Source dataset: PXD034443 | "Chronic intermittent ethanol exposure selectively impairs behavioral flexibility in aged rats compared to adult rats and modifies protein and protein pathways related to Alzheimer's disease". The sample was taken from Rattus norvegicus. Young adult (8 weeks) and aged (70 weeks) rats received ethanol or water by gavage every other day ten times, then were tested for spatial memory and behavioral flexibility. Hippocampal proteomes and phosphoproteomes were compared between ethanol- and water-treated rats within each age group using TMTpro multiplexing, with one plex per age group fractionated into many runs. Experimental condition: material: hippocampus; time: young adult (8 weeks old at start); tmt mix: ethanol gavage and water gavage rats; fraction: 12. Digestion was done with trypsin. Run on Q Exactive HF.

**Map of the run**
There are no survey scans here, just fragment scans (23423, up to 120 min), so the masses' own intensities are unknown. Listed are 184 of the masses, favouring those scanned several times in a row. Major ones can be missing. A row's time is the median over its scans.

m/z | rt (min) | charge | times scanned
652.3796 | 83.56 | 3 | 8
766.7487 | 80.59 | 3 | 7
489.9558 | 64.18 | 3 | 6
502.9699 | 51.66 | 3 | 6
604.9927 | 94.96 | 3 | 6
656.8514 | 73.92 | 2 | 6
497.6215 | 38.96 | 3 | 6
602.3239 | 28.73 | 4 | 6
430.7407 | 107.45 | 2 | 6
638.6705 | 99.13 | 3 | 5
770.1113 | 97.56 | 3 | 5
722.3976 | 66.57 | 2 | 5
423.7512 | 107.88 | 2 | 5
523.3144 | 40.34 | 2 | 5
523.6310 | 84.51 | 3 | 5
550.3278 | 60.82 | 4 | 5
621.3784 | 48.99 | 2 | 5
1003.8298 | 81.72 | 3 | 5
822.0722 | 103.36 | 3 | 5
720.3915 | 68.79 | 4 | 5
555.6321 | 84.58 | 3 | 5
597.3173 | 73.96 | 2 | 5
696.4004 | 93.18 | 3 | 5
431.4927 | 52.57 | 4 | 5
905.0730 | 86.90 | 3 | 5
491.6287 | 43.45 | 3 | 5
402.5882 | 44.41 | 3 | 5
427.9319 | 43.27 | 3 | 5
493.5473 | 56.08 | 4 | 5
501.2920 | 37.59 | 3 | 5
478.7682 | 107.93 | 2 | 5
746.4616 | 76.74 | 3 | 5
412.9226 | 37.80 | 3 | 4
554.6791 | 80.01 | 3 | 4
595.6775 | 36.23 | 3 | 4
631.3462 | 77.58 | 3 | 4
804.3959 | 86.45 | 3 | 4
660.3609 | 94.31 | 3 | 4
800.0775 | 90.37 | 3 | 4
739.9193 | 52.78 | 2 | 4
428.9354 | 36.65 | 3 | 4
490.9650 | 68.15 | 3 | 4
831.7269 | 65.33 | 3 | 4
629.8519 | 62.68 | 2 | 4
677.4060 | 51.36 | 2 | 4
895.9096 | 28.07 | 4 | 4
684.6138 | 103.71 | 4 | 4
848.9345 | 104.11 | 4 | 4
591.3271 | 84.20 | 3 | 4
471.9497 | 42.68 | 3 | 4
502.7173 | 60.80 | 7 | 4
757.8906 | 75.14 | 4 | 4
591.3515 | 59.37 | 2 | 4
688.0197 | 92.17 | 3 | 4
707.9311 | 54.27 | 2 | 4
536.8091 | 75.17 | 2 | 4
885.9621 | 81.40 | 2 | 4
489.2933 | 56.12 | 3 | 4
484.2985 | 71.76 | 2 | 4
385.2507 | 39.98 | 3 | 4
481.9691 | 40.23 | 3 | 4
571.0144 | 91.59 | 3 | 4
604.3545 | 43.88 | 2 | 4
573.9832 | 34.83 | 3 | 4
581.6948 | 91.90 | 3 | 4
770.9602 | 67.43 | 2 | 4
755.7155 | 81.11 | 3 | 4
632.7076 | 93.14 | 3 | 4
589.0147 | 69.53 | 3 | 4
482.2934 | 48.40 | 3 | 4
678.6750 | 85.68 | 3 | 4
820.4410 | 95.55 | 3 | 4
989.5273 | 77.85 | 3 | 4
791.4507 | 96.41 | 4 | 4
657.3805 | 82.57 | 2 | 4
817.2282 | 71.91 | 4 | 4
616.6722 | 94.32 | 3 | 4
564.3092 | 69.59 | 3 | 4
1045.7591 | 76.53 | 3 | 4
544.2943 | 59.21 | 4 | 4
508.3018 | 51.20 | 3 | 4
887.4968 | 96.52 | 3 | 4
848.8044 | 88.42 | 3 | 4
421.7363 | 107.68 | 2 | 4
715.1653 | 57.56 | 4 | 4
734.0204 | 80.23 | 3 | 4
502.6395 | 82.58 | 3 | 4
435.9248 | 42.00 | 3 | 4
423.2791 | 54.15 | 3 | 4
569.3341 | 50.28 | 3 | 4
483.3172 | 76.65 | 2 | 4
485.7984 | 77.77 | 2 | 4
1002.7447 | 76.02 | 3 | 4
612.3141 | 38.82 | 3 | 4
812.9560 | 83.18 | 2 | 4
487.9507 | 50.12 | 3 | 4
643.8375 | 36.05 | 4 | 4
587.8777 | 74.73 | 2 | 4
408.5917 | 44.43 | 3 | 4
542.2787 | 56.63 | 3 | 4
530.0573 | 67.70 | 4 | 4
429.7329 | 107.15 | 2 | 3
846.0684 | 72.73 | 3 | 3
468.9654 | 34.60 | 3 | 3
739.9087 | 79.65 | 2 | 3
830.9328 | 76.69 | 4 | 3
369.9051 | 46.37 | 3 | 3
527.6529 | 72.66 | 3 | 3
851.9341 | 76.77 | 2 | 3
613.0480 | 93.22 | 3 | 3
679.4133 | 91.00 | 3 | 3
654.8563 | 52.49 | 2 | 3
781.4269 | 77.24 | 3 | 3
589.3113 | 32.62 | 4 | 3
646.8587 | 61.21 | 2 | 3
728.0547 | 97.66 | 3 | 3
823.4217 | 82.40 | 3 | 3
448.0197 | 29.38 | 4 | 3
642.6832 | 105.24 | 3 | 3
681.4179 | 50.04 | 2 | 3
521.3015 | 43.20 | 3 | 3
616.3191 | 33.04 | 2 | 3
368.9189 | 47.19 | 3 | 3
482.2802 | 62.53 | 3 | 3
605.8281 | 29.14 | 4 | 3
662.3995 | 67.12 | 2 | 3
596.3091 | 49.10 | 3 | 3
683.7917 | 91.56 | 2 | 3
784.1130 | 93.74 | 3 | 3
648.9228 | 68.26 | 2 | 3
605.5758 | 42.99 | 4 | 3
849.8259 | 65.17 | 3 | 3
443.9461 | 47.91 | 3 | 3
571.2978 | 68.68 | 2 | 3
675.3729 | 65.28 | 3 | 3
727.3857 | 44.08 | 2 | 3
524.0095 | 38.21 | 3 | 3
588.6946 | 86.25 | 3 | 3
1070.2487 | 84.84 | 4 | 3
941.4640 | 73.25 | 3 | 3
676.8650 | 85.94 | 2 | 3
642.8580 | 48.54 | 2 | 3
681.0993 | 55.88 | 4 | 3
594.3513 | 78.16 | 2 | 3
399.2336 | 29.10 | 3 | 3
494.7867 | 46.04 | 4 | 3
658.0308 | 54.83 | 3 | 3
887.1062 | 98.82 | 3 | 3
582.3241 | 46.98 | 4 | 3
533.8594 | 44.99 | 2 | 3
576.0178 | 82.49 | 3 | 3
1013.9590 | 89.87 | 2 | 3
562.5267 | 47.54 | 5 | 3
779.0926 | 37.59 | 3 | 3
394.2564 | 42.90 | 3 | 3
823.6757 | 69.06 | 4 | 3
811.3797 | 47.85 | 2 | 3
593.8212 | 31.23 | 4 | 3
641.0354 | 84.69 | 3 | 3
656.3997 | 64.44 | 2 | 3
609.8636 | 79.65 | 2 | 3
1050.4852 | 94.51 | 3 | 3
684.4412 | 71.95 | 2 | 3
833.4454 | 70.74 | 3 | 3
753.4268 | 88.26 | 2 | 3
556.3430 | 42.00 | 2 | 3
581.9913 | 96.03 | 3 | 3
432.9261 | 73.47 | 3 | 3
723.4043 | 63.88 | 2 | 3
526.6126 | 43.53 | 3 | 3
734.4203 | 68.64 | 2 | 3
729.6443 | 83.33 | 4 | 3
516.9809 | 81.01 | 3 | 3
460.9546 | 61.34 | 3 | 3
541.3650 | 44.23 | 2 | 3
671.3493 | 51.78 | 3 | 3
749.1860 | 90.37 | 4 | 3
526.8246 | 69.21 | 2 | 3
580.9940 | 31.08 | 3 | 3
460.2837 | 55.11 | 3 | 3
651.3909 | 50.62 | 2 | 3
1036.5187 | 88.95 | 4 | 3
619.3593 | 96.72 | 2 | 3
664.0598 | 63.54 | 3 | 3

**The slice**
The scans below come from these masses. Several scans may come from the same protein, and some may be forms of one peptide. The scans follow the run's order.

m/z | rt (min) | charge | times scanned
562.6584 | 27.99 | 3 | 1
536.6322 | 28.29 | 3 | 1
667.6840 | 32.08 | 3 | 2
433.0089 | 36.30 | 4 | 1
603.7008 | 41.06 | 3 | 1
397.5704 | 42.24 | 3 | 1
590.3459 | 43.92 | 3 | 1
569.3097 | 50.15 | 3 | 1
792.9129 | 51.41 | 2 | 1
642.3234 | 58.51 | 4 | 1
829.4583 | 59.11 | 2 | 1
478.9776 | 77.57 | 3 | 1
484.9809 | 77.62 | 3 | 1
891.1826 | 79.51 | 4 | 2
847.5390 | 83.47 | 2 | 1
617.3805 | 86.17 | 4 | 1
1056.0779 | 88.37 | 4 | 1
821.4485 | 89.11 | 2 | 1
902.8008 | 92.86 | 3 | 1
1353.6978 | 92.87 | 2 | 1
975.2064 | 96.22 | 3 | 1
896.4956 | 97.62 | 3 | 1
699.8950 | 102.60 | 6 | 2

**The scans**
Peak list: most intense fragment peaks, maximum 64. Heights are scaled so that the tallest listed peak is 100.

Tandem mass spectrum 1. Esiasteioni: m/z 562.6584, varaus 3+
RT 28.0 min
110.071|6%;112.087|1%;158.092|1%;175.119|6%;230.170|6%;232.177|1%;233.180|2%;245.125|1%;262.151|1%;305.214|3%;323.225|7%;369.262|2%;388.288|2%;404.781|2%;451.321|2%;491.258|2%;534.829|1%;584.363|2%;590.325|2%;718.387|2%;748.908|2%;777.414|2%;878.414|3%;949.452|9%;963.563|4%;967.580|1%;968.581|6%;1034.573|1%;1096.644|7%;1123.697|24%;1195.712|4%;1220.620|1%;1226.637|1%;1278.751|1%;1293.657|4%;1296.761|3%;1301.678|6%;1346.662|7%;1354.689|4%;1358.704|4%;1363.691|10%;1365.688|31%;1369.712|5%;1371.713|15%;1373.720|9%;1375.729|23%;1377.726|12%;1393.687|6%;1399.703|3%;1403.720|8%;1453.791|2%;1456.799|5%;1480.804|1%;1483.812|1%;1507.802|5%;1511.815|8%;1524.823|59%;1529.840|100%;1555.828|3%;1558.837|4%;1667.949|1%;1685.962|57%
Peaks accounted for: 1685.96 (prec); 949.45 (y(8)); 1096.64 (b(4)); 968.58 (b(3)); 175.12 (y(1)); 1195.71 (b(5)); 878.41 (y(7)); 1296.76 (b(6)); 305.21 (intact tag); 718.39 (y(6)); 491.26 (y(4)); 404.78 (b(2)^2); 369.26 (b(1)^2); 590.33 (y(5)); 158.09 (y(1)-NH3); 112.09 (imm. R-NH3); 1278.75 (b(6)-H2O); 245.13 (y(2)-NH3); 262.15 (y(2))
Candidate sequences:
1) [+304.2071]-K[+304.2071]AC[+57.0215]QVTQSR (90%)
From: Dr1-associated corepressor (Drap1, A0JPP1)

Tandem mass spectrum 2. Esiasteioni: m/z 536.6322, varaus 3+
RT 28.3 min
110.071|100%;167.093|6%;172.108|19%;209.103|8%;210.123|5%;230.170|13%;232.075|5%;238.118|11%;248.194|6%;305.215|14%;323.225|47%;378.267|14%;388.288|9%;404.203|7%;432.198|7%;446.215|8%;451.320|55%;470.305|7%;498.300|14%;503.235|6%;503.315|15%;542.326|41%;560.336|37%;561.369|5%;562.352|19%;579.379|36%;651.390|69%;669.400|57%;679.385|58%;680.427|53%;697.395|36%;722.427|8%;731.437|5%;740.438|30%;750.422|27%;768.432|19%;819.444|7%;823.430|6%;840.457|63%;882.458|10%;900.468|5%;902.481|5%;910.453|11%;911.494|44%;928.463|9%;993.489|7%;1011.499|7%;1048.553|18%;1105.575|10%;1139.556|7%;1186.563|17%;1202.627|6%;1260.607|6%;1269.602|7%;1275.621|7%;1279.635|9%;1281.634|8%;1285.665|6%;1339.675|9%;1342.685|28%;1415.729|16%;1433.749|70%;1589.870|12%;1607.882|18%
Peaks accounted for: 110.07 (imm. H); 840.46 (y(4)); 679.39 (b(4)-H2O); 669.40 (a(4)); 451.32 (y(1)); 680.43 (y(3)); 911.49 (y(5)); 542.33 (b(3)-H2O); 560.34 (b(3)); 579.38 (y(2)); 697.40 (b(4)); 740.44 (a(5)); 750.42 (b(5)-H2O); 768.43 (b(5)); 562.35 (y(2)-NH3); 1607.88 (prec); 1048.55 (y(6)); 503.32 (b(2)); 378.27 (a(1)); 305.22 (intact tag); 910.45 (b(6)-H2O); 1105.58 (y(7)); 928.46 (b(6)); 209.10 (internal HA); 1139.56 (b(8)-H2O); 1011.50 (b(7)-H2O); 1202.63 (y(8)); 823.43 (y(4)-NH3); 232.08 (internal AC[+57.0215]); 900.47 (a(6)); 561.37 (y(2)-H2O)
Candidate sequences:
1) [+304.2071]-TPGHAC[+57.0215]TQK[+304.2071] (99%)
From: Fructose-bisphosphate aldolase A (Aldoa, P05065)

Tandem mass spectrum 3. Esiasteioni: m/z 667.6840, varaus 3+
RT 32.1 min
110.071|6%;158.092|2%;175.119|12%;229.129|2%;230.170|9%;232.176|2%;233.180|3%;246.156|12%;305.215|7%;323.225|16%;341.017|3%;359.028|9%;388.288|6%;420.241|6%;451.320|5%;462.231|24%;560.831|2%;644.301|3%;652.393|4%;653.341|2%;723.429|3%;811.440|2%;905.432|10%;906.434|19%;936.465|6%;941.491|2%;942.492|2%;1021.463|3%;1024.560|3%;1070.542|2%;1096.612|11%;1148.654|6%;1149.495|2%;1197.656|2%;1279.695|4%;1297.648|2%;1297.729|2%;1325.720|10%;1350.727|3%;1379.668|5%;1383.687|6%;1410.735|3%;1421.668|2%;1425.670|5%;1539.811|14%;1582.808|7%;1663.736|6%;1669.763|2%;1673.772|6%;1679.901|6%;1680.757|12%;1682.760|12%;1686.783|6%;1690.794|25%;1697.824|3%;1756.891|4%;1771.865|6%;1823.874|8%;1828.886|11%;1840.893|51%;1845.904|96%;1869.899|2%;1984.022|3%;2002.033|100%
Peaks accounted for: 462.23 (y(4)); 1539.81 (b(8)); 246.16 (y(2)); 175.12 (y(1)); 1096.61 (b(4)); 1325.72 (b(6)); 905.43 (y(8)); 305.22 (intact tag); 420.24 (b(1)); 1197.66 (b(5)); 229.13 (y(2)-NH3); 1149.50 (y(10)); 1297.73 (a(6)); 158.09 (y(1)-NH3)
Candidate sequences:
1) [+304.2071]-DK[+304.2071]EDTQVDSEAR (99%)
From: Neural cell adhesion molecule L1 (L1cam, A0A8I6AMQ8)

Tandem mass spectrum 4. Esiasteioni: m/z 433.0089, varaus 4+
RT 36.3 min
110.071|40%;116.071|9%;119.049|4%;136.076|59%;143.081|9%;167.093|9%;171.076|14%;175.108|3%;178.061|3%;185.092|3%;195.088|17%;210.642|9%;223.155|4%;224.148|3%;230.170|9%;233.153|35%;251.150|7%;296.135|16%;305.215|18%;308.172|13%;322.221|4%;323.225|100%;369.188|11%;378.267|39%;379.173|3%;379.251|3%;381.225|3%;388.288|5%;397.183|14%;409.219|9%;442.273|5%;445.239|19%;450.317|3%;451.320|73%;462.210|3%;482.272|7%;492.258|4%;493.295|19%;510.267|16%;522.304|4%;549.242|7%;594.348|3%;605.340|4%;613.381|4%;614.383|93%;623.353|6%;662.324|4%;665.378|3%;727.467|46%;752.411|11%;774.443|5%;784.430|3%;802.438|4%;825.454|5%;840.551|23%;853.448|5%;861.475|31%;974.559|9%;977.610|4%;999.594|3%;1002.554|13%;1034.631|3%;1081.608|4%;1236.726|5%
Peaks accounted for: 614.38 (y(2)); 451.32 (y(1)); 136.08 (imm. Y); 727.47 (y(3)); 110.07 (imm. H); 840.55 (y(4)); 493.30 (b(2)); 445.24 (b(6)^2); 305.22 (intact tag); 195.09 (internal GH); 296.14 (internal TGH); 397.18 (internal TTGH); 1002.55 (b(7)); 308.17 (internal GHL); 752.41 (b(5)); 167.09 (internal GH-CO); 974.56 (a(7)); 409.22 (internal TGHL); 251.15 (internal HL); 1236.73 (y(8)); 223.16 (internal HL-CO); 977.61 (y(5)); 1034.63 (y(6))
Candidate sequences:
1) [+304.2071]-STTTGHLIYK[+304.2071] (99%)
From: Elongation factor 1-alpha 1 (Eef1a1, P62630) (or a close relative)

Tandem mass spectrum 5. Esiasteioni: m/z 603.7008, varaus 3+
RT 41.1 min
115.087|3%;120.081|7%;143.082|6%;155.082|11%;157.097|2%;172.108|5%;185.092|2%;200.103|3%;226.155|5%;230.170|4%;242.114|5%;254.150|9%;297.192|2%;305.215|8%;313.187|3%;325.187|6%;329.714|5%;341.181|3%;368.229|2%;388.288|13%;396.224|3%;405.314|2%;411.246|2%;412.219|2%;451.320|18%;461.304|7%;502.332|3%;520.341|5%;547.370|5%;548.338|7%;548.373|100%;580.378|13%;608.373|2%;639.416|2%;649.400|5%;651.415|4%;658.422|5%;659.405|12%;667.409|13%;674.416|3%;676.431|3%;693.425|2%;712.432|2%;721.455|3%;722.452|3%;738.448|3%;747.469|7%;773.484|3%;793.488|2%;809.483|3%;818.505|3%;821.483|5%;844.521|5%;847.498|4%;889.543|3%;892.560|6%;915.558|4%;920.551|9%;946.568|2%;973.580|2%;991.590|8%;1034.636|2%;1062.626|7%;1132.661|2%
Peaks accounted for: 548.37 (y(2)); 451.32 (y(1)); 580.38 (b(2)); 667.41 (b(3)); 659.41 (y(3)-NH3); 155.08 (internal PG); 254.15 (internal PGV); 920.55 (b(6)); 305.22 (intact tag); 991.59 (b(7)); 747.47 (y(4)); 120.08 (imm. F); 1062.63 (b(8)); 892.56 (a(6)); 325.19 (internal PGVA); 143.08 (internal AA); 658.42 (y(3)-H2O); 821.48 (b(5)); 172.11 (internal AQ-CO); 242.11 (internal SPG); 520.34 (internal K[+304.2071]S); 649.40 (b(3)-H2O); 818.51 (y(5)); 313.19 (internal VAAA); 200.10 (internal AQ); 396.22 (internal PGVAA); 115.09 (internal AA-CO); 674.42 (internal K[+304.2071]SPG); 341.18 (internal SPGV); 676.43 (y(3)); 889.54 (y(6)); 502.33 (internal K[+304.2071]S-H2O); 639.42 (a(3)); 1034.64 (a(8)); 157.10 (internal GV); 973.58 (b(7)-H2O); 185.09 (internal SP); 411.25 (b(5)^2); 793.49 (a(5))
Candidate sequences:
1) FK[+304.2071]SPGVAAAQPK[+304.2071] (99%)
From: Electrogenic aspartate/glutamate antiporter SLC25A12, mitochondrial (Slc25a12, F1LX07)

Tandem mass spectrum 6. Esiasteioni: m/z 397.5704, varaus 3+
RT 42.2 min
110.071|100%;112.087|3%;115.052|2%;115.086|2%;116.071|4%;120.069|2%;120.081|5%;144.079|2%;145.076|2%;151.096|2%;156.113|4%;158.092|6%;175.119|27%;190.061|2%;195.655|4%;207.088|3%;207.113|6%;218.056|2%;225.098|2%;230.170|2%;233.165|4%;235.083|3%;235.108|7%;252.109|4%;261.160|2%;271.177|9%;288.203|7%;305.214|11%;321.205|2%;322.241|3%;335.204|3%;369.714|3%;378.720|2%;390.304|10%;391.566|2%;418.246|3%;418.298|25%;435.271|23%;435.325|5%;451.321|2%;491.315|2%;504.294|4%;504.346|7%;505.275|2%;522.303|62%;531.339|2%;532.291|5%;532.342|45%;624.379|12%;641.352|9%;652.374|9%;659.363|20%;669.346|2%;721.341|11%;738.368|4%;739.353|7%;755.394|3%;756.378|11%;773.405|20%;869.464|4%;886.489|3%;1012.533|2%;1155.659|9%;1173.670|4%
Peaks accounted for: 110.07 (imm. H); 522.30 (y(4)); 532.34 (b(2)); 175.12 (y(1)); 418.30 (b(1)); 435.27 (y(3)); 659.36 (y(5)); 773.41 (y(6)); 305.21 (intact tag); 756.38 (y(6)-NH3); 390.30 (a(1)); 641.35 (y(5)-H2O); 271.18 (y(2)-NH3); 652.37 (b(3)-NH3); 504.35 (a(2)); 288.20 (y(2)); 235.11 (internal SF); 158.09 (y(1)-NH3); 207.11 (internal SF-CO); 120.08 (imm. F); 233.17 (internal FL-CO); 252.11 (internal NH); 504.29 (y(4)-H2O); 112.09 (imm. R-NH3); 335.20 (b(3)^2); 755.39 (y(6)-H2O); 369.71 (b(4)-H2O^2); 207.09 (internal HS-H2O); 418.25 (y(3)-NH3); 378.72 (b(4)^2); 261.16 (internal FL); 505.28 (y(4)-NH3); 225.10 (internal HS); 391.57 (prec-H2O^3)
Candidate sequences:
1) [+304.2071]-INHSFLR (99%)
From: Serine/threonine-protein phosphatase 2A 55 kDa regulatory subunit B gamma isoform (Ppp2r2c, P97888)

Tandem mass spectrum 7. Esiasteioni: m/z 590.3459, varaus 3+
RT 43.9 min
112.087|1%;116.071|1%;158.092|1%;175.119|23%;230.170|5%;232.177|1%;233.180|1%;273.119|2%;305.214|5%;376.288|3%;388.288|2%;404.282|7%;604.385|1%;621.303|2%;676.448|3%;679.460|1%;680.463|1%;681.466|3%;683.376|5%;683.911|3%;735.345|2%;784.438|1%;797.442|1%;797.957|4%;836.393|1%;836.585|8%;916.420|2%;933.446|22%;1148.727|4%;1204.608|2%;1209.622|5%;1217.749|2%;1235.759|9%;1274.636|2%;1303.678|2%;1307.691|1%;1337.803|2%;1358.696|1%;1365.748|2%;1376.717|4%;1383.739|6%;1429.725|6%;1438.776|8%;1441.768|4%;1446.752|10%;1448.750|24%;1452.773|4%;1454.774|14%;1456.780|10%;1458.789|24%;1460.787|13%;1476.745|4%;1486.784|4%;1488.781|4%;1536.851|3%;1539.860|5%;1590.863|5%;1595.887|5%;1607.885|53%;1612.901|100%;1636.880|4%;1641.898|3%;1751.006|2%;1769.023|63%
Peaks accounted for: 1769.02 (prec); 175.12 (y(1)); 933.45 (y(8)); 1235.76 (b(6)); 836.59 (b(2)); 404.28 (b(1)); 683.38 (y(9)^2); 305.21 (intact tag); 797.96 (b(9)^2); 1148.73 (b(5)); 376.29 (a(1)); 621.30 (y(5)); 735.35 (y(6)); 273.12 (y(2)-NH3); 1365.75 (y(9)); 916.42 (y(8)-NH3); 1217.75 (b(6)-H2O); 158.09 (y(1)-NH3); 112.09 (imm. R-NH3); 836.39 (y(7))
Candidate sequences:
1) [+304.2071]-VK[+304.2071]PTNSMIDR (99%)
From: Neural cell adhesion molecule L1 (L1cam, A0A8I6AMQ8)

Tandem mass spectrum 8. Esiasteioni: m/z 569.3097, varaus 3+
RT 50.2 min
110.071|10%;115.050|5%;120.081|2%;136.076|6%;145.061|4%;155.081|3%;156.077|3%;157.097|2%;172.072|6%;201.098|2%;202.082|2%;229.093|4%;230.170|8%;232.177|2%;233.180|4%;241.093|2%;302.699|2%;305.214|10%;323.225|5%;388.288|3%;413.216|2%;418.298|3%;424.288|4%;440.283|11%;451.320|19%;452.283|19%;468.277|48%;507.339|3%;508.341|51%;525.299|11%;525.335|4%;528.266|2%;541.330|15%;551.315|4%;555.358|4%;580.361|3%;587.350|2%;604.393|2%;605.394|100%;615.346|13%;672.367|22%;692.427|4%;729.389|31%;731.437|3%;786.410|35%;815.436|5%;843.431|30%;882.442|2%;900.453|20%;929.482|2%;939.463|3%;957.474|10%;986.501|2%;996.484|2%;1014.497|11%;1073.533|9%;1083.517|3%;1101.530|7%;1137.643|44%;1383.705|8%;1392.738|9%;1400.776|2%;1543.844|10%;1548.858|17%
Peaks accounted for: 605.39 (y(3)); 508.34 (y(2)); 786.41 (b(5)); 729.39 (b(4)); 843.43 (b(6)); 672.37 (b(3)); 900.45 (b(7)); 451.32 (y(1)); 452.28 (b(1)); 615.35 (b(2)); 1014.50 (b(9)); 305.21 (intact tag); 957.47 (b(8)); 1073.53 (a(10)); 1101.53 (b(10)); 136.08 (imm. Y); 172.07 (internal GGG); 115.05 (internal GG); 815.44 (a(6)); 692.43 (y(4)); 424.29 (a(1)); 145.06 (internal GS); 229.09 (internal GGGG); 731.44 (y(5)-H2O); 939.46 (b(8)-H2O); 155.08 (internal PG); 1083.52 (b(10)-H2O); 996.48 (b(9)-H2O); 120.08 (imm. F); 929.48 (a(8)); 202.08 (internal GGS); 882.44 (b(7)-H2O); 587.35 (a(2)); 986.50 (a(9))
Candidate sequences:
1) [+304.2071]-FYGGGGGGGSPGK[+304.2071] (99%)
From: Brain-enriched guanylate kinase-associated protein (Begain, O88881)

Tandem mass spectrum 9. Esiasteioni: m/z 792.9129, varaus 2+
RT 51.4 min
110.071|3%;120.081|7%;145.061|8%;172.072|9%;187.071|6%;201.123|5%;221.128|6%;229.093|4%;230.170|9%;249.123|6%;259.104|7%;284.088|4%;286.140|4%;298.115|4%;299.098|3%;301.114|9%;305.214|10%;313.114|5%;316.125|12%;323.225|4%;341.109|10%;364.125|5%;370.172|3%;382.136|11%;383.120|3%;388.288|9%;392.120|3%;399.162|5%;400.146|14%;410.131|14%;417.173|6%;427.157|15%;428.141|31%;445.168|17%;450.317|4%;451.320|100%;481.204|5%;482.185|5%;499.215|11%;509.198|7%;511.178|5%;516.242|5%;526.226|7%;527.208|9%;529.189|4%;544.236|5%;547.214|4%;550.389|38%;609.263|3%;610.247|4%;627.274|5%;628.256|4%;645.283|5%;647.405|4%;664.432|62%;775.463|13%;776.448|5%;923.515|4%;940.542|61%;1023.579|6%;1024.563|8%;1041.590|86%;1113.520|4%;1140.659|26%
Peaks accounted for: 451.32 (y(1)); 1041.59 (y(6)); 664.43 (y(3)); 940.54 (y(5)); 550.39 (y(2)); 428.14 (b(5)-NH3); 1140.66 (y(7)); 445.17 (b(5)); 427.16 (b(5)-H2O); 775.46 (y(4)-H2O); 316.13 (b(4)); 305.21 (intact tag); 301.11 (internal NGE); 527.21 (b(6)-NH3); 172.07 (internal GN); 1024.56 (y(6)-NH3); 145.06 (b(2)); 526.23 (b(6)-H2O); 120.08 (imm. F); 259.10 (b(3)); 249.12 (internal TF); 1023.58 (y(6)-H2O); 221.13 (internal TF-CO); 417.17 (a(5)); 187.07 (internal GE); 645.28 (b(7)); 201.12 (internal VT); 776.45 (y(4)-NH3); 544.24 (b(6)); 516.24 (a(6)); 627.27 (b(7)-H2O); 647.41 (y(3)-NH3); 286.14 (internal GEV); 298.12 (b(4)-H2O); 229.09 (internal GNG); 628.26 (b(7)-NH3); 923.52 (y(5)-NH3); 299.10 (b(4)-NH3)
Candidate sequences:
1) SGNGEVTFENVK[+304.2071] (99%)
From: Electrogenic aspartate/glutamate antiporter SLC25A12, mitochondrial (Slc25a12, F1LX07)

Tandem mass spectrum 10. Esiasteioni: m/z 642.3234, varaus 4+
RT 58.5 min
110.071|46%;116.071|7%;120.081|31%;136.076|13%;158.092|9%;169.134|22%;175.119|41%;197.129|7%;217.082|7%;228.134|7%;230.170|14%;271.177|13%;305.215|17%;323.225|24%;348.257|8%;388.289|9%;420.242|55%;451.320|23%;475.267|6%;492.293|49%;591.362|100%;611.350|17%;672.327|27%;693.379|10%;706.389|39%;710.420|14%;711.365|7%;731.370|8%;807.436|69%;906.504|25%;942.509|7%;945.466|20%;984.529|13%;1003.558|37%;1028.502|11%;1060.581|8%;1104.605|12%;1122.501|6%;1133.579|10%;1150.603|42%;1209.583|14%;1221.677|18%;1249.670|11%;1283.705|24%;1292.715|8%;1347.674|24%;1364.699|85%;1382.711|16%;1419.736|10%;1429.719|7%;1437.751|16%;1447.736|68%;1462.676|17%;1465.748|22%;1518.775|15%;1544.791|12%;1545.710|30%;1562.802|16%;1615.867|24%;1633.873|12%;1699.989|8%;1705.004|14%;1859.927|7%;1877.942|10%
Peaks accounted for: 591.36 (y(5)); 1364.70 (b(9)-H3PO4); 807.44 (y(7)); 420.24 (b(1)); 492.29 (y(4)); 110.07 (imm. H); 1150.60 (b(7)-H3PO4); 175.12 (y(1)); 706.39 (y(6)); 1003.56 (y(9)); 120.08 (imm. F); 1545.71 (b(10)-H2O); 672.33 (b(3)); 906.50 (y(8)); 1465.75 (b(10)-H3PO4); 169.13 (internal PV-CO); 305.22 (intact tag); 1462.68 (b(9)); 1562.80 (b(11)-H3PO4); 271.18 (y(2)-NH3); 984.53 (b(5)); 1104.61 (y(10)); 1249.67 (b(8)-H3PO4); 1877.94 (b(14)-H3PO4); 158.09 (y(1)-NH3); 197.13 (internal PV); 217.08 (internal DT); 475.27 (y(4)-NH3)
Candidate sequences:
1) [+304.2071]-DHDRRPS[+79.9663]VDTPVTDVGFLR (95%)
From: Brain-enriched guanylate kinase-associated protein (Begain, O88881)

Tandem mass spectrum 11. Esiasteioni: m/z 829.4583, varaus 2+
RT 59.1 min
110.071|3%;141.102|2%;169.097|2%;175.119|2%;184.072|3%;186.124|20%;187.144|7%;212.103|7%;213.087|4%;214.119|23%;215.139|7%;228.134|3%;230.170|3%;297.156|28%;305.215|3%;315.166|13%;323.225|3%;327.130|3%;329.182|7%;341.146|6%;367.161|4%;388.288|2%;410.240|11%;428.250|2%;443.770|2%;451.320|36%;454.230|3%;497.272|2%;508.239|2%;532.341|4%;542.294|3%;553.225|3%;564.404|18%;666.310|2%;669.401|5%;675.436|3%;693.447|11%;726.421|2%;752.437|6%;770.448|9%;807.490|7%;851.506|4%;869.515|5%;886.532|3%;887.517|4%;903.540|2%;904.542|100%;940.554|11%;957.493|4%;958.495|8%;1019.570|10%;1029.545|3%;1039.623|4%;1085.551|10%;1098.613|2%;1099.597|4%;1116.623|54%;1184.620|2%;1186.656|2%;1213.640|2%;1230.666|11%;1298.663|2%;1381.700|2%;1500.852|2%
Peaks accounted for: 904.54 (y(5)); 1116.62 (y(7)); 451.32 (y(1)); 297.16 (b(3)-H2O); 214.12 (b(2)); 186.12 (a(2)); 564.40 (y(2)); 315.17 (b(3)); 410.24 (b(4)-H2O); 693.45 (y(3)); 1230.67 (y(8)); 1019.57 (y(6)); 807.49 (y(4)); 215.14 (internal TL); 187.14 (internal TL-CO); 329.18 (internal TLN); 212.10 (internal NP); 341.15 (internal PNE); 887.52 (y(5)-NH3); 1099.60 (y(7)-NH3); 213.09 (internal PD); 553.23 (internal PDPNE); 886.53 (y(5)-H2O); 675.44 (y(3)-H2O); 228.13 (internal LN); 305.22 (intact tag); 454.23 (internal PNEI); 327.13 (internal NPD); 542.29 (b(5)); 428.25 (b(4)); 1213.64 (y(8)-NH3); 666.31 (internal PDPNEI); 1098.61 (y(7)-H2O)
Candidate sequences:
1) NVTLNPDPNEIK[+304.2071] (99%)
From: Isopentenyl-diphosphate Delta-isomerase 1 (Idi1, O35760)

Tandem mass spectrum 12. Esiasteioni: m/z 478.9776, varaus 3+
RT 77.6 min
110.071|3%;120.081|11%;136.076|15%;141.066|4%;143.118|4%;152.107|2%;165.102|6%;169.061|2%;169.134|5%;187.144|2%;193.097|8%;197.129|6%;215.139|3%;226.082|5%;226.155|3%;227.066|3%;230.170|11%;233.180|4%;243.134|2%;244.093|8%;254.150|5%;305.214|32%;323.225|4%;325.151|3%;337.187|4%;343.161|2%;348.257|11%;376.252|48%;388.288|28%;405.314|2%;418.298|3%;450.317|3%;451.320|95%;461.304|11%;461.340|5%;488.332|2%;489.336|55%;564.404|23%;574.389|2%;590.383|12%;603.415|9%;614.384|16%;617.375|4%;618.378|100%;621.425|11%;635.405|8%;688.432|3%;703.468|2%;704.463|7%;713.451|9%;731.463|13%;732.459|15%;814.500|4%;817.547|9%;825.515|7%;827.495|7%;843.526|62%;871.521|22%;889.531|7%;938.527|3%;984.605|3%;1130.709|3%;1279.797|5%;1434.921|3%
Peaks accounted for: 618.38 (b(3)); 451.32 (y(1)); 843.53 (a(6)); 489.34 (b(2)); 376.25 (b(1)); 305.21 (intact tag); 564.40 (y(2)); 871.52 (b(6)); 731.46 (b(4)); 590.38 (a(3)); 621.43 (y(3)); 348.26 (a(1)); 817.55 (y(5)); 603.42 (y(3)-H2O); 713.45 (b(4)-H2O); 704.46 (y(4)); 197.13 (internal LT[-18.0106]); 169.13 (internal LT[-18.0106]-CO); 461.34 (a(2)); 254.15 (internal LT[-18.0106]G); 814.50 (b(5)); 141.07 (internal T[-18.0106]G); 984.61 (b(7)); 1434.92 (prec); 215.14 (internal LE-CO); 703.47 (a(4)); 243.13 (internal LE)
Candidate sequences:
1) [+304.2071]-ALELT[-18.0106]GLK[+304.2071] (90%)
From: Nucleolin (Ncl, P13383)

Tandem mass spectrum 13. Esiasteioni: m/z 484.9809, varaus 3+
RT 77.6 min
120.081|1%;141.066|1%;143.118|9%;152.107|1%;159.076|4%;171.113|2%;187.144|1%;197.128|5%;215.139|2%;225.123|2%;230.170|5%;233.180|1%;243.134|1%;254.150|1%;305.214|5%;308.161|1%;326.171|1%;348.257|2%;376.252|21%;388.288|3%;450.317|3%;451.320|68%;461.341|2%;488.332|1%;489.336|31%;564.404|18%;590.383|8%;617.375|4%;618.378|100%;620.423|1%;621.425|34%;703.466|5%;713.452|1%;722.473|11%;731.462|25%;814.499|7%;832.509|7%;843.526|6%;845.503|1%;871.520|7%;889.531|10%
Against scan 12, this peptide measures about 18.01 Da heavier. Shared peaks include that scan's b(1), b(2), b(3), b(4), y(1), y(2) and y(3). Moved by the same mass: that scan's b(5) to 832.51, b(6) to 889.53, y(4) to 722.47.
Peaks accounted for: 618.38 (b(3)); 451.32 (y(1)); 621.43 (y(3)); 489.34 (b(2)); 731.46 (b(4)); 376.25 (b(1)); 564.40 (y(2)); 722.47 (y(4)); 889.53 (b(6)); 143.12 (internal GL-CO); 590.38 (a(3)); 832.51 (b(5)); 871.52 (b(6)-H2O); 814.50 (b(5)-H2O); 703.47 (a(4)); 305.21 (intact tag); 197.13 (internal LT-H2O); 159.08 (internal TG); 348.26 (a(1)); 215.14 (internal LT); 461.34 (a(2)); 171.11 (internal GL); 225.12 (internal LE-H2O); 187.14 (internal LT-CO); 141.07 (internal TG-H2O); 713.45 (b(4)-H2O); 243.13 (internal LE)
Candidate sequences:
1) [+304.2071]-ALELTGLK[+304.2071] (99%)
From: Nucleolin (Ncl, P13383)

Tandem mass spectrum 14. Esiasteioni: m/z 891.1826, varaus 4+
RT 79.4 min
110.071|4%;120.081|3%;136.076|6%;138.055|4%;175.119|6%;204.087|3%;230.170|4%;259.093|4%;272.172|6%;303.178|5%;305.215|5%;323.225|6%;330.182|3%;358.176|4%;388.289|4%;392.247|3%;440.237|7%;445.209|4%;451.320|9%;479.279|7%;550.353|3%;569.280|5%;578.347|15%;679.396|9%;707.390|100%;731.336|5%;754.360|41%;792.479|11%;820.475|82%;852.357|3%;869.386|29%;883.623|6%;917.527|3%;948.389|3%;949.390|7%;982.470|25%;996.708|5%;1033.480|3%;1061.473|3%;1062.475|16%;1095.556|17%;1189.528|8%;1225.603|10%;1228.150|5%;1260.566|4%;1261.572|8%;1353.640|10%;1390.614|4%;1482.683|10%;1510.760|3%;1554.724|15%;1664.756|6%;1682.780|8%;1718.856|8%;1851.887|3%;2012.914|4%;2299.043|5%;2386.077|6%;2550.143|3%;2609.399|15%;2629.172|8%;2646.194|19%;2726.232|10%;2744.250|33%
Peaks accounted for: 707.39 (b(4)); 820.48 (b(5)); 754.36 (y(6)); 869.39 (y(7)); 982.47 (y(8)); 1095.56 (y(9)); 578.35 (b(3)); 792.48 (a(5)); 1353.64 (y(11)); 1482.68 (y(12)); 679.40 (a(4)); 479.28 (b(2)); 440.24 (y(3)); 1664.76 (y(14)-NH3); 136.08 (imm. Y); 175.12 (y(1)); 569.28 (y(4)); 303.18 (y(2)); 305.22 (intact tag); 110.07 (imm. H); 445.21 (internal PPYS); 358.18 (internal PPY); 259.09 (internal EE); 917.53 (b(6)); 392.25 (b(1)); 550.35 (a(3)); 852.36 (y(7)-NH3); 1851.89 (y(16))
Candidate sequences:
1) [+304.2071]-SSVELPPYSGTQC[+57.0215]GIQAEEELLDGQEHQR (99%)
From: Ubiquitin carboxyl-terminal hydrolase 10 (Usp10, Q3KR59)

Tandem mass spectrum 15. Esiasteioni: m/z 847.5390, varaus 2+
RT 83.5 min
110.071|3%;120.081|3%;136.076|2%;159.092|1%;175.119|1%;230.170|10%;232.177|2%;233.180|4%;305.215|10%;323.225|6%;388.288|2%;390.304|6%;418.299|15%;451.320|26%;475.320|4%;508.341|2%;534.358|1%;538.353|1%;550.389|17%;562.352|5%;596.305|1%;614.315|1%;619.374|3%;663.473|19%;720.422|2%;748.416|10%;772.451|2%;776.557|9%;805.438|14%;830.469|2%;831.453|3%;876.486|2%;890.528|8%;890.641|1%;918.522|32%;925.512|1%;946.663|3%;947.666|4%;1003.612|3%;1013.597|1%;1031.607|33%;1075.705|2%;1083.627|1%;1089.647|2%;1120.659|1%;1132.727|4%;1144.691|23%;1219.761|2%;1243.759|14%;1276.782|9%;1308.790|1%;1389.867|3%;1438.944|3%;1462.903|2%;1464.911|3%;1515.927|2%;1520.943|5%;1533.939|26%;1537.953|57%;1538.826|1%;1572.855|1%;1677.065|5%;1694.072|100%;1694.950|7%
Peaks accounted for: 1694.07 (prec); 1031.61 (b(8)); 918.52 (b(7)); 451.32 (y(1)); 1144.69 (b(9)); 663.47 (y(3)); 550.39 (y(2)); 418.30 (b(1)); 1243.76 (b(10)); 805.44 (b(6)); 748.42 (b(5)); 305.22 (intact tag); 776.56 (y(4)); 1276.78 (y(10)); 890.53 (a(7)); 390.30 (a(1)); 562.35 (b(3)); 475.32 (b(2)); 1132.73 (y(8)); 946.66 (y(6)); 1003.61 (a(8)); 619.37 (b(4)); 720.42 (a(5)); 1219.76 (y(9)); 1075.71 (y(7)); 534.36 (a(3)); 538.35 (y(7)^2); 1013.60 (b(8)-H2O)
Candidate sequences:
1) [+304.2071]-LGSGEGLIIVK[+304.2071] (99%)
From: Rap guanine nucleotide exchange factor 4 (Rapgef4, D3KR63)

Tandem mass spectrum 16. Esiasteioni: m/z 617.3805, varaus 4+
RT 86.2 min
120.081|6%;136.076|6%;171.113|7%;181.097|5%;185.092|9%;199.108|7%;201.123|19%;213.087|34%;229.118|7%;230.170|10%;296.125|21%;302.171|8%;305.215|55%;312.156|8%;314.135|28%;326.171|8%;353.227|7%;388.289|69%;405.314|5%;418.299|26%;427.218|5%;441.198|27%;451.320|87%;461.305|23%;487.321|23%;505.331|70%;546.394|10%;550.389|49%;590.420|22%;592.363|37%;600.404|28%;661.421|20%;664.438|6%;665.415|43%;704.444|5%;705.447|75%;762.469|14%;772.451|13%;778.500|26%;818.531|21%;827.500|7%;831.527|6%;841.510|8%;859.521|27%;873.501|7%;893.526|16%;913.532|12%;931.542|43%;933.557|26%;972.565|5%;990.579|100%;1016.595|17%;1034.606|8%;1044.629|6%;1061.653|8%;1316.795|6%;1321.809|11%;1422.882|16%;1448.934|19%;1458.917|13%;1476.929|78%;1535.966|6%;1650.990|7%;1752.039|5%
Peaks accounted for: 990.58 (y(6)); 451.32 (y(1)); 1476.93 (b(8)); 505.33 (b(2)); 305.22 (intact tag); 550.39 (y(2)); 665.42 (y(3)); 931.54 (b(6)); 213.09 (internal PD); 600.40 (b(3)-H2O); 314.14 (internal PTD); 441.20 (internal PDLD); 859.52 (internal PTDLK[+304.2071]); 778.50 (y(4)); 418.30 (b(1)); 487.32 (b(2)-H2O); 590.42 (a(3)); 296.13 (internal PTD-H2O); 661.42 (internal DLK[+304.2071]); 201.12 (internal SL); 1448.93 (a(8)); 1016.60 (y(13)-NH3^2); 893.53 (y(5)); 1422.88 (y(7)); 762.47 (internal TDLK[+304.2071]); 1458.92 (b(8)-H2O); 913.53 (b(6)-H2O); 546.39 (internal LK[+304.2071]); 185.09 (internal PD-CO); 326.17 (internal PDL); 171.11 (internal PT-CO); 229.12 (internal DL); 1650.99 (y(9)); 199.11 (internal PT); 1535.97 (y(8)); 1044.63 (b(7)); 181.10 (internal PT-H2O); 1752.04 (y(10)); 972.57 (y(6)-H2O); 427.22 (internal LPTD)
Candidate sequences:
1) [+304.2071]-LSLPTDLK[+304.2071]PDLDVK[+304.2071] (99%)
From: Syntaxin-binding protein 5 (Stxbp5, Q9WU70)

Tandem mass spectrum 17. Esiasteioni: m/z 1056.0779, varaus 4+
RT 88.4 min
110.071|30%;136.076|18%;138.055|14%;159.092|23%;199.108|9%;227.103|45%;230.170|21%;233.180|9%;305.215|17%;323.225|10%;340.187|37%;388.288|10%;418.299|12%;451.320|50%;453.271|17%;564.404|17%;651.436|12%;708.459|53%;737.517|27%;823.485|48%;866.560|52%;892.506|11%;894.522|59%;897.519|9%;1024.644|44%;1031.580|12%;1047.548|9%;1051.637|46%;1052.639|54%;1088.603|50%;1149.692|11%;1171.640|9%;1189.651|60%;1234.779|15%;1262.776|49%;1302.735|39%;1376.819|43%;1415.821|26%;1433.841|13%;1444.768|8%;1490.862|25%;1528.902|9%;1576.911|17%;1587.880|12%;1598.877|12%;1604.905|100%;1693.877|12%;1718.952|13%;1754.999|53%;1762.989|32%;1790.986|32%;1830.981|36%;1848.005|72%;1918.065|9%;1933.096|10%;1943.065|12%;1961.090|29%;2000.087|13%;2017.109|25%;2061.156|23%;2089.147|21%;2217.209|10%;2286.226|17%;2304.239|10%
Peaks accounted for: 1604.91 (b(9)); 1848.01 (b(11)); 1189.65 (y(9)); 894.52 (y(6)); 1052.64 (b(3)); 1755.00 (y(14)); 708.46 (y(4)); 866.56 (b(2)); 451.32 (y(1)); 1088.60 (y(8)); 1262.78 (b(5)); 823.49 (y(5)); 227.10 (internal PE); 1024.64 (a(3)); 1376.82 (b(6)); 1302.74 (y(10)); 340.19 (internal PEI); 1830.98 (b(11)-NH3); 1790.99 (b(10)); 1762.99 (a(10)); 110.07 (imm. H); 1961.09 (b(12)); 737.52 (b(1)); 1415.82 (y(11)); 1490.86 (b(8)); 2061.16 (a(14)); 159.09 (imm. W); 2089.15 (b(14)); 136.08 (imm. Y); 305.22 (intact tag); 564.40 (y(2)); 2286.23 (b(16)-H2O); 453.27 (internal PEII); 1576.91 (a(9)); 1234.78 (a(5)); 1433.84 (b(7)); 2000.09 (b(13)-H2O); 651.44 (y(3)); 1031.58 (y(7)); 1587.88 (b(9)-NH3); 1943.07 (b(12)-H2O); 1149.69 (b(4)); 2304.24 (b(16)); 2217.21 (b(15)); 1933.10 (a(12)); 1171.64 (y(9)-H2O); 1918.07 (y(15)); 199.11 (internal PE-CO); 1528.90 (y(12))
Candidate sequences:
1) [+304.2071]-K[+304.2071]EWPINGGNWGLGAQSYPEIIITGHADGSIK[+304.2071] (99%)
From: Syntaxin-binding protein 5 (Stxbp5, Q9WU70)

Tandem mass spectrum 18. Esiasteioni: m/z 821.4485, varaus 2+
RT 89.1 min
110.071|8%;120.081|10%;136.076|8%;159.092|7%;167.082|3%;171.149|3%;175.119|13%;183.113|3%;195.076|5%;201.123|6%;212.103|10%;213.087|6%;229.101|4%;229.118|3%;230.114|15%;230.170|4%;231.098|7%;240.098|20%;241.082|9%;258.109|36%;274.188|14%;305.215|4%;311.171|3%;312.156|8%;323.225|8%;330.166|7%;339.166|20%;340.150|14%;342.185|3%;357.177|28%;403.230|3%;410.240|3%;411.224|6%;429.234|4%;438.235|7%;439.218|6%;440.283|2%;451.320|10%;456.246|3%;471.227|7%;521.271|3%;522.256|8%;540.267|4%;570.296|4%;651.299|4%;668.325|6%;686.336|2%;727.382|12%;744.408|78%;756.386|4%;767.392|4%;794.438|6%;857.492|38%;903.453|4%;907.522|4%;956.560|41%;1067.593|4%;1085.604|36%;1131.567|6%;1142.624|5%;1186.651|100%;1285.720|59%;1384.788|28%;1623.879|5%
Peaks accounted for: 1186.65 (y(10)); 744.41 (y(6)); 1285.72 (y(11)); 956.56 (y(8)); 857.49 (y(7)); 1085.60 (y(9)); 258.11 (b(2)); 357.18 (b(3)); 1384.79 (y(12)); 339.17 (b(3)-H2O); 240.10 (b(2)-H2O); 230.11 (a(2)); 274.19 (y(2)); 340.15 (b(3)-NH3); 175.12 (y(1)); 727.38 (y(6)-NH3); 241.08 (b(2)-NH3); 312.16 (internal VTE-H2O); 330.17 (internal VTE); 438.24 (b(4)-H2O); 471.23 (internal PMLE); 231.10 (internal TE); 213.09 (internal TE-H2O); 201.12 (internal VT); 439.22 (b(4)-NH3); 668.33 (b(6)-H2O); 429.23 (internal EVVT); 540.27 (b(5)-NH3); 570.30 (internal PMLEV); 1067.59 (y(9)-H2O); 767.39 (b(7)-H2O); 229.10 (internal PM); 229.12 (internal EV); 342.19 (internal IPM); 183.11 (internal VT-H2O); 456.25 (b(4)); 403.23 (y(3)); 686.34 (b(6))
Candidate sequences:
1) QEVVTEVIPMLEVR (99%)
From: Syntaxin-binding protein 5 (Stxbp5, Q9WU70)

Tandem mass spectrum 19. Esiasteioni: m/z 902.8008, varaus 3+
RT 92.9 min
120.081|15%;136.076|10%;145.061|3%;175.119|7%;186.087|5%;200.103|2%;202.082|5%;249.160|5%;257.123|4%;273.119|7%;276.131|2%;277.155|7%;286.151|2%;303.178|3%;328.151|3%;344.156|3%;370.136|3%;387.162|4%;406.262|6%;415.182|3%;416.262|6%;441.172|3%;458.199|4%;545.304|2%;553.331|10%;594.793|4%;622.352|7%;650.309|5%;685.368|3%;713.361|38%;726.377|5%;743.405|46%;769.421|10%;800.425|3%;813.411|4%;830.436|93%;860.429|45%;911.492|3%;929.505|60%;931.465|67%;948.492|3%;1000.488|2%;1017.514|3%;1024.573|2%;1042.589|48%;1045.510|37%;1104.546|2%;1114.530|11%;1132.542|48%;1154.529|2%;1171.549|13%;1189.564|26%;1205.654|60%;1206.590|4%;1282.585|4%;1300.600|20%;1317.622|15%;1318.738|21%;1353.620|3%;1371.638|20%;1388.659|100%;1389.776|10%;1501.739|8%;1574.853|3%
Peaks accounted for: 1388.66 (b(10)); 830.44 (y(7)); 931.47 (b(5)); 929.51 (y(8)); 1205.65 (y(10)); 1042.59 (y(9)); 1132.54 (b(7)); 743.41 (y(6)); 860.43 (b(4)); 713.36 (b(3)); 1045.51 (b(6)); 1189.56 (b(8)); 1318.74 (y(11)); 1300.60 (b(9)-NH3); 1371.64 (b(10)-NH3); 120.08 (imm. F); 1317.62 (b(9)); 1171.55 (b(8)-H2O); 1114.53 (b(7)-H2O); 136.08 (imm. Y); 1389.78 (y(12)); 553.33 (b(2)); 1501.74 (b(11)); 273.12 (internal ANS); 277.16 (internal LY); 175.12 (y(1)); 406.26 (b(1)); 416.26 (y(3)); 249.16 (internal LY-CO); 202.08 (internal NS); 186.09 (internal AN); 726.38 (y(6)-NH3); 387.16 (internal NSGQ); 813.41 (y(7)-NH3); 257.12 (internal GQA); 145.06 (internal SG); 303.18 (y(2)); 415.18 (internal SPTE); 328.15 (internal PTE); 1017.51 (a(6)); 685.37 (a(3)); 344.16 (internal SGQA); 1574.85 (y(14)); 911.49 (y(8)-H2O); 200.10 (internal QA); 1104.55 (a(7)); 286.15 (y(2)-NH3); 1024.57 (y(9)-H2O); 545.30 (y(4))
Candidate sequences:
1) [+304.2071]-TFC[+57.0215]FANSGQALYLVSPTEIQR (99%)
From: Syntaxin-binding protein 5 (Stxbp5, Q9WU70)

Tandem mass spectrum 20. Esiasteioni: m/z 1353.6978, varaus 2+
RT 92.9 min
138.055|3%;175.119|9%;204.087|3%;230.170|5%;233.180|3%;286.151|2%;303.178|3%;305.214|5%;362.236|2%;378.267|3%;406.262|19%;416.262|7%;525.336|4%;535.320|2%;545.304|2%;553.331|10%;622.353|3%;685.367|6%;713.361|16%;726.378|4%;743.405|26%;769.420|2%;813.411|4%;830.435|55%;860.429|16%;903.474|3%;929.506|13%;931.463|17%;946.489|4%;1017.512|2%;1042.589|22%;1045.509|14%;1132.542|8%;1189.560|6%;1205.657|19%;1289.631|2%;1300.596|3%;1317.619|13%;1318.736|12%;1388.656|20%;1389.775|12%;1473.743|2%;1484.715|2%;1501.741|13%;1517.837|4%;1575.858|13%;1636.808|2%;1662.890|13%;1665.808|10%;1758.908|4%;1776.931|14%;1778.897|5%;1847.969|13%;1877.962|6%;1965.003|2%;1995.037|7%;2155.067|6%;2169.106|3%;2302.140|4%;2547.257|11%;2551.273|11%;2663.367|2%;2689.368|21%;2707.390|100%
Same neutral mass as scan 19, in a different charge state and at about the same time. Recurring here: scan 19's y(4), y(6), y(7), y(8), y(9), y(10), y(11) and y(12).
Peaks accounted for: 830.44 (y(7)); 743.41 (y(6)); 1042.59 (y(9)); 1388.66 (b(10)); 1205.66 (y(10)); 406.26 (b(1)); 931.46 (b(5)); 860.43 (b(4)); 713.36 (b(3)); 1045.51 (b(6)); 929.51 (y(8)); 1317.62 (b(9)); 1501.74 (b(11)); 1318.74 (y(11)); 1389.78 (y(12)); 553.33 (b(2)); 175.12 (y(1)); 1132.54 (b(7)); 416.26 (y(3)); 685.37 (a(3)); 1189.56 (b(8)); 305.21 (intact tag); 813.41 (y(7)-NH3); 726.38 (y(6)-NH3); 1517.84 (y(13)); 525.34 (a(2)); 1758.91 (y(16)-NH3); 303.18 (y(2)); 903.47 (a(5)); 378.27 (a(1)); 1300.60 (b(9)-NH3); 1017.51 (a(6)); 1289.63 (a(9)); 545.30 (y(4)); 535.32 (b(2)-H2O); 1484.72 (b(11)-NH3); 286.15 (y(2)-NH3); 1473.74 (a(11))
Candidate sequences:
1) [+304.2071]-TFC[+57.0215]FANSGQALYLVSPTEIQR (99%)
From: Syntaxin-binding protein 5 (Stxbp5, Q9WU70)

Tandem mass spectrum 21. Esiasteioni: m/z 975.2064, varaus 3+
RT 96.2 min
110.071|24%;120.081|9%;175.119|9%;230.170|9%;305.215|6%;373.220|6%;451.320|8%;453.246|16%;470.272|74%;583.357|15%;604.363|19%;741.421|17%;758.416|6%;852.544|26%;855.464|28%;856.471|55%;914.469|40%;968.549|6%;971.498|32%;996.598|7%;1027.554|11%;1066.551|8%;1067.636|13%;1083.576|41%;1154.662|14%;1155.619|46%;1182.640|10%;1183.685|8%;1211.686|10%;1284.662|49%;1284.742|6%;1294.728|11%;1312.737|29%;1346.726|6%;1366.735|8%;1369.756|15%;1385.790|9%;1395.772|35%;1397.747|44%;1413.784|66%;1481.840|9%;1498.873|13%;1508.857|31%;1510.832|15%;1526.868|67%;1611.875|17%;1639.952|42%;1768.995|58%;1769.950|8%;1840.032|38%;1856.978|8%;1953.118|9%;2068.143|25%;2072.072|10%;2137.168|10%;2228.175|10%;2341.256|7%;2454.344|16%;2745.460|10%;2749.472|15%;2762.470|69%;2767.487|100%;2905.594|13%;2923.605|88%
Peaks accounted for: 2923.61 (prec); 470.27 (y(4)); 1526.87 (b(10)); 1413.78 (b(9)); 1769.00 (b(12)); 856.47 (y(7)); 1284.66 (y(11)); 1155.62 (y(10)); 1397.75 (y(12)); 1639.95 (b(11)); 1840.03 (b(13)); 1395.77 (b(9)-H2O); 971.50 (y(8)); 1508.86 (b(10)-H2O); 1312.74 (b(8)); 852.54 (b(2)); 2068.14 (b(15)); 1611.88 (y(14)); 2454.34 (b(18)); 453.25 (y(4)-NH3); 1510.83 (y(13)); 583.36 (y(5)); 1154.66 (b(6)); 1498.87 (a(10)); 1067.64 (b(5)); 1294.73 (b(8)-H2O); 1211.69 (b(7)); 2228.18 (b(16)); 2072.07 (y(20)); 175.12 (y(1)); 1385.79 (a(9)); 1953.12 (b(14)); 1769.95 (y(16)); 1366.74 (b(21)-NH3^2); 1856.98 (y(17)); 996.60 (b(4)); 2341.26 (b(17)); 1284.74 (a(8)); 968.55 (b(14)-NH3^2); 373.22 (y(3)); 305.22 (intact tag)
Candidate sequences:
1) [+304.2071]-K[+304.2071]DGSASGTTLLEALDC[+57.0215]ILPPTR (99%)
From: Elongation factor 1-alpha 1 (Eef1a1, P62630)

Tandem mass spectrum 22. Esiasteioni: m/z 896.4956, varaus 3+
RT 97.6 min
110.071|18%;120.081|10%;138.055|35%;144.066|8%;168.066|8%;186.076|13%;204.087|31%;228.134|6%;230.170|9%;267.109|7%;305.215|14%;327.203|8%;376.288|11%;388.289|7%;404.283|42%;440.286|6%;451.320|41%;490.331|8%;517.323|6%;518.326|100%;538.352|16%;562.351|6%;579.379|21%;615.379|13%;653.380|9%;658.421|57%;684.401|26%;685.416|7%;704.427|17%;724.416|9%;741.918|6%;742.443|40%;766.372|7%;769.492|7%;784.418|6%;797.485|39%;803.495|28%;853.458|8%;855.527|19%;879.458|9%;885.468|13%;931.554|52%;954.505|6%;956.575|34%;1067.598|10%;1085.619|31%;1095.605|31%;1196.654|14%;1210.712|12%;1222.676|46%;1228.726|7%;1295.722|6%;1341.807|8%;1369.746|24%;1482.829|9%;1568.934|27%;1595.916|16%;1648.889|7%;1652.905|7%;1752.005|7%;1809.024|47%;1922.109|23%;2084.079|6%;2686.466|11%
Peaks accounted for: 518.33 (b(2)); 1809.02 (y(13)); 1222.68 (y(7)); 404.28 (b(1)); 451.32 (y(1)); 742.44 (y(3)); 956.58 (y(5)); 1085.62 (y(6)); 1369.75 (y(8)); 1922.11 (y(14)); 579.38 (y(2)); 855.53 (y(4)); 110.07 (imm. H); 1595.92 (y(10)); 305.22 (intact tag); 615.38 (b(3)); 376.29 (a(1)); 1067.60 (y(6)-H2O); 120.08 (imm. F); 1482.83 (y(9)); 879.46 (b(5)); 490.33 (a(2)); 327.20 (internal IGGV); 1752.01 (y(12)); 267.11 (internal HE); 766.37 (b(4)); 741.92 (y(9)^2); 228.13 (internal IGG); 562.35 (y(2)-NH3)
Candidate sequences:
1) [+304.2071]-VNPC[+47.9847]IGGVILFHETLYQK[+304.2071] (90%)
From: Fructose-bisphosphate aldolase A (Aldoa, P05065)

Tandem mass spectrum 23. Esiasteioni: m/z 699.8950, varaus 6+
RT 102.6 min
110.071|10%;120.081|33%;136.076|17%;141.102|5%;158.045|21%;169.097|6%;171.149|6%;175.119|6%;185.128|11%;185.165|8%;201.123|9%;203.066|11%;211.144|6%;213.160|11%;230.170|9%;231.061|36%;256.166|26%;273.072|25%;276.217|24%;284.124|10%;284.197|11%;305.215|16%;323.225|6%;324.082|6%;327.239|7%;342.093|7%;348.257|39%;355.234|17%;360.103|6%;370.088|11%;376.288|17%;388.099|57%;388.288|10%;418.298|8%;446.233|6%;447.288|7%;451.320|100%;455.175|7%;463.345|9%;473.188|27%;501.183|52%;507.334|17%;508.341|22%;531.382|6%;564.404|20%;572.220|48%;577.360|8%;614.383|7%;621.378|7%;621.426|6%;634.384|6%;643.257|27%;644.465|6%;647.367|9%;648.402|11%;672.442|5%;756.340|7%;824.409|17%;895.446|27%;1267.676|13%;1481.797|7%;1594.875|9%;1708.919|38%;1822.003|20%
Peaks accounted for: 451.32 (y(1)); 1708.92 (b(14)); 564.40 (y(2)); 1822.00 (b(15)); 305.22 (intact tag); 284.12 (internal PAD); 110.07 (imm. H); 1594.88 (b(13)); 418.30 (b(1)); 1481.80 (b(12)); 342.09 (internal DEN[+0.9840]-H2O); 644.47 (b(3)); 531.38 (b(2)); 360.10 (internal DEN[+0.9840])
Candidate sequences:
1) [+304.2071]-LLLADEN[+0.9840]GHVGGINLLTAGAM[+15.9949]AGVPAASLVTPADVIK[+304.2071] (60%)
2) [+304.2071]-LLLADEN[+0.9840]GHVGGINLLTAGAMAGVP[+15.9949]AASLVTPADVIK[+304.2071] (5%)
3) [+304.2071]-LLLADEN[+0.9840]GHVGGINLLTAGAMAGVPAASLVTP[+15.9949]ADVIK[+304.2071] (5%)
4) something else (30%)
The peaks do not settle the modification site.
From: Electrogenic aspartate/glutamate antiporter SLC25A12, mitochondrial (Slc25a12, F1LX07), if the peptide is right

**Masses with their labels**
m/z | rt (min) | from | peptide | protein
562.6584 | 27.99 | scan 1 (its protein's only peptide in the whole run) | [+304.2071]-K[+304.2071]AC[+57.0215]QVTQSR | Drap1 (rests on one peptide)
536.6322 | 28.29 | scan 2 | [+304.2071]-TPGHAC[+57.0215]TQK[+304.2071] | Aldoa
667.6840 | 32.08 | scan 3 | [+304.2071]-DK[+304.2071]EDTQVDSEAR | L1cam
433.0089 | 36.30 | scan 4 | [+304.2071]-STTTGHLIYK[+304.2071] | Eef1a1 (or a close relative)
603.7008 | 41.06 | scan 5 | FK[+304.2071]SPGVAAAQPK[+304.2071] | Slc25a12
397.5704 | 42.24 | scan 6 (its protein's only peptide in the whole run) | [+304.2071]-INHSFLR | Ppp2r2c (rests on one peptide)
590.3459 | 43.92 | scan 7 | [+304.2071]-VK[+304.2071]PTNSMIDR | L1cam
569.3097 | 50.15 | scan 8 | [+304.2071]-FYGGGGGGGSPGK[+304.2071] | Begain
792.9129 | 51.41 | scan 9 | SGNGEVTFENVK[+304.2071] | Slc25a12
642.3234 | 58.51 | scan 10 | [+304.2071]-DHDRRPS[+79.9663]VDTPVTDVGFLR | Begain
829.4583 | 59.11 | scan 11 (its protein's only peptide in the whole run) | NVTLNPDPNEIK[+304.2071] | Idi1 (rests on one peptide)
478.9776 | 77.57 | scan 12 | [+304.2071]-ALELT[-18.0106]GLK[+304.2071] | Ncl
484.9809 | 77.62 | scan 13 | [+304.2071]-ALELTGLK[+304.2071] | Ncl
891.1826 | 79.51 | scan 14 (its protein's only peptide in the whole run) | [+304.2071]-SSVELPPYSGTQC[+57.0215]GIQAEEELLDGQEHQR | Usp10 (rests on one peptide)
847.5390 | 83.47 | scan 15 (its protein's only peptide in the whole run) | [+304.2071]-LGSGEGLIIVK[+304.2071] | Rapgef4 (rests on one peptide)
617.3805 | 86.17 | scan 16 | [+304.2071]-LSLPTDLK[+304.2071]PDLDVK[+304.2071] | Stxbp5
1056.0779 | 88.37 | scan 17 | [+304.2071]-K[+304.2071]EWPINGGNWGLGAQSYPEIIITGHADGSIK[+304.2071] | Stxbp5
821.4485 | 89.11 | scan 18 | QEVVTEVIPMLEVR | Stxbp5
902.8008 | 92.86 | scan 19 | [+304.2071]-TFC[+57.0215]FANSGQALYLVSPTEIQR | Stxbp5
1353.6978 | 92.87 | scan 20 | [+304.2071]-TFC[+57.0215]FANSGQALYLVSPTEIQR | Stxbp5
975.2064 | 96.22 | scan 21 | [+304.2071]-K[+304.2071]DGSASGTTLLEALDC[+57.0215]ILPPTR | Eef1a1
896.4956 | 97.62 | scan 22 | [+304.2071]-VNPC[+47.9847]IGGVILFHETLYQK[+304.2071] | Aldoa
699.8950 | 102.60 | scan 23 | [+304.2071]-LLLADEN[+0.9840]GHVGGINLLTAGAM[+15.9949]AGVPAASLVTPADVIK[+304.2071] (uncertain) | Slc25a12, if the peptide is right

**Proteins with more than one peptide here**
- Scans 2 and 22: 2 peptides of Fructose-bisphosphate aldolase A (Aldoa, P05065). These scans cover residues 70-87 and 235-243 of its 364 residues.
- Scans 3 and 7: 2 peptides of Neural cell adhesion molecule L1 (L1cam, A0A8I6AMQ8). These scans cover residues 223-232 and 1152-1163 of its 1250 residues.
- Scans 4 and 21: 2 peptides of Elongation factor 1-alpha 1 (Eef1a1, P62630). These scans cover residues 21-30 and 219-240 of its 462 residues. 1 of the peptides could also come from a close relative.
- Scans 5 and 9: 2 peptides of Electrogenic aspartate/glutamate antiporter SLC25A12, mitochondrial (Slc25a12, F1LX07). These scans cover residues 101-112 and 659-670 of its 676 residues. Scan 23 may belong here too.
- Scans 8 and 10: 2 peptides of Brain-enriched guanylate kinase-associated protein (Begain, O88881). These scans cover residues 259-277 and 465-477 of its 611 residues.
- Scans 16, 17, 18, 19 and 20: 4 peptides of Syntaxin-binding protein 5 (Stxbp5, Q9WU70). These scans cover residues 432-462, 534-547, 759-772 and 996-1016 of its 1152 residues.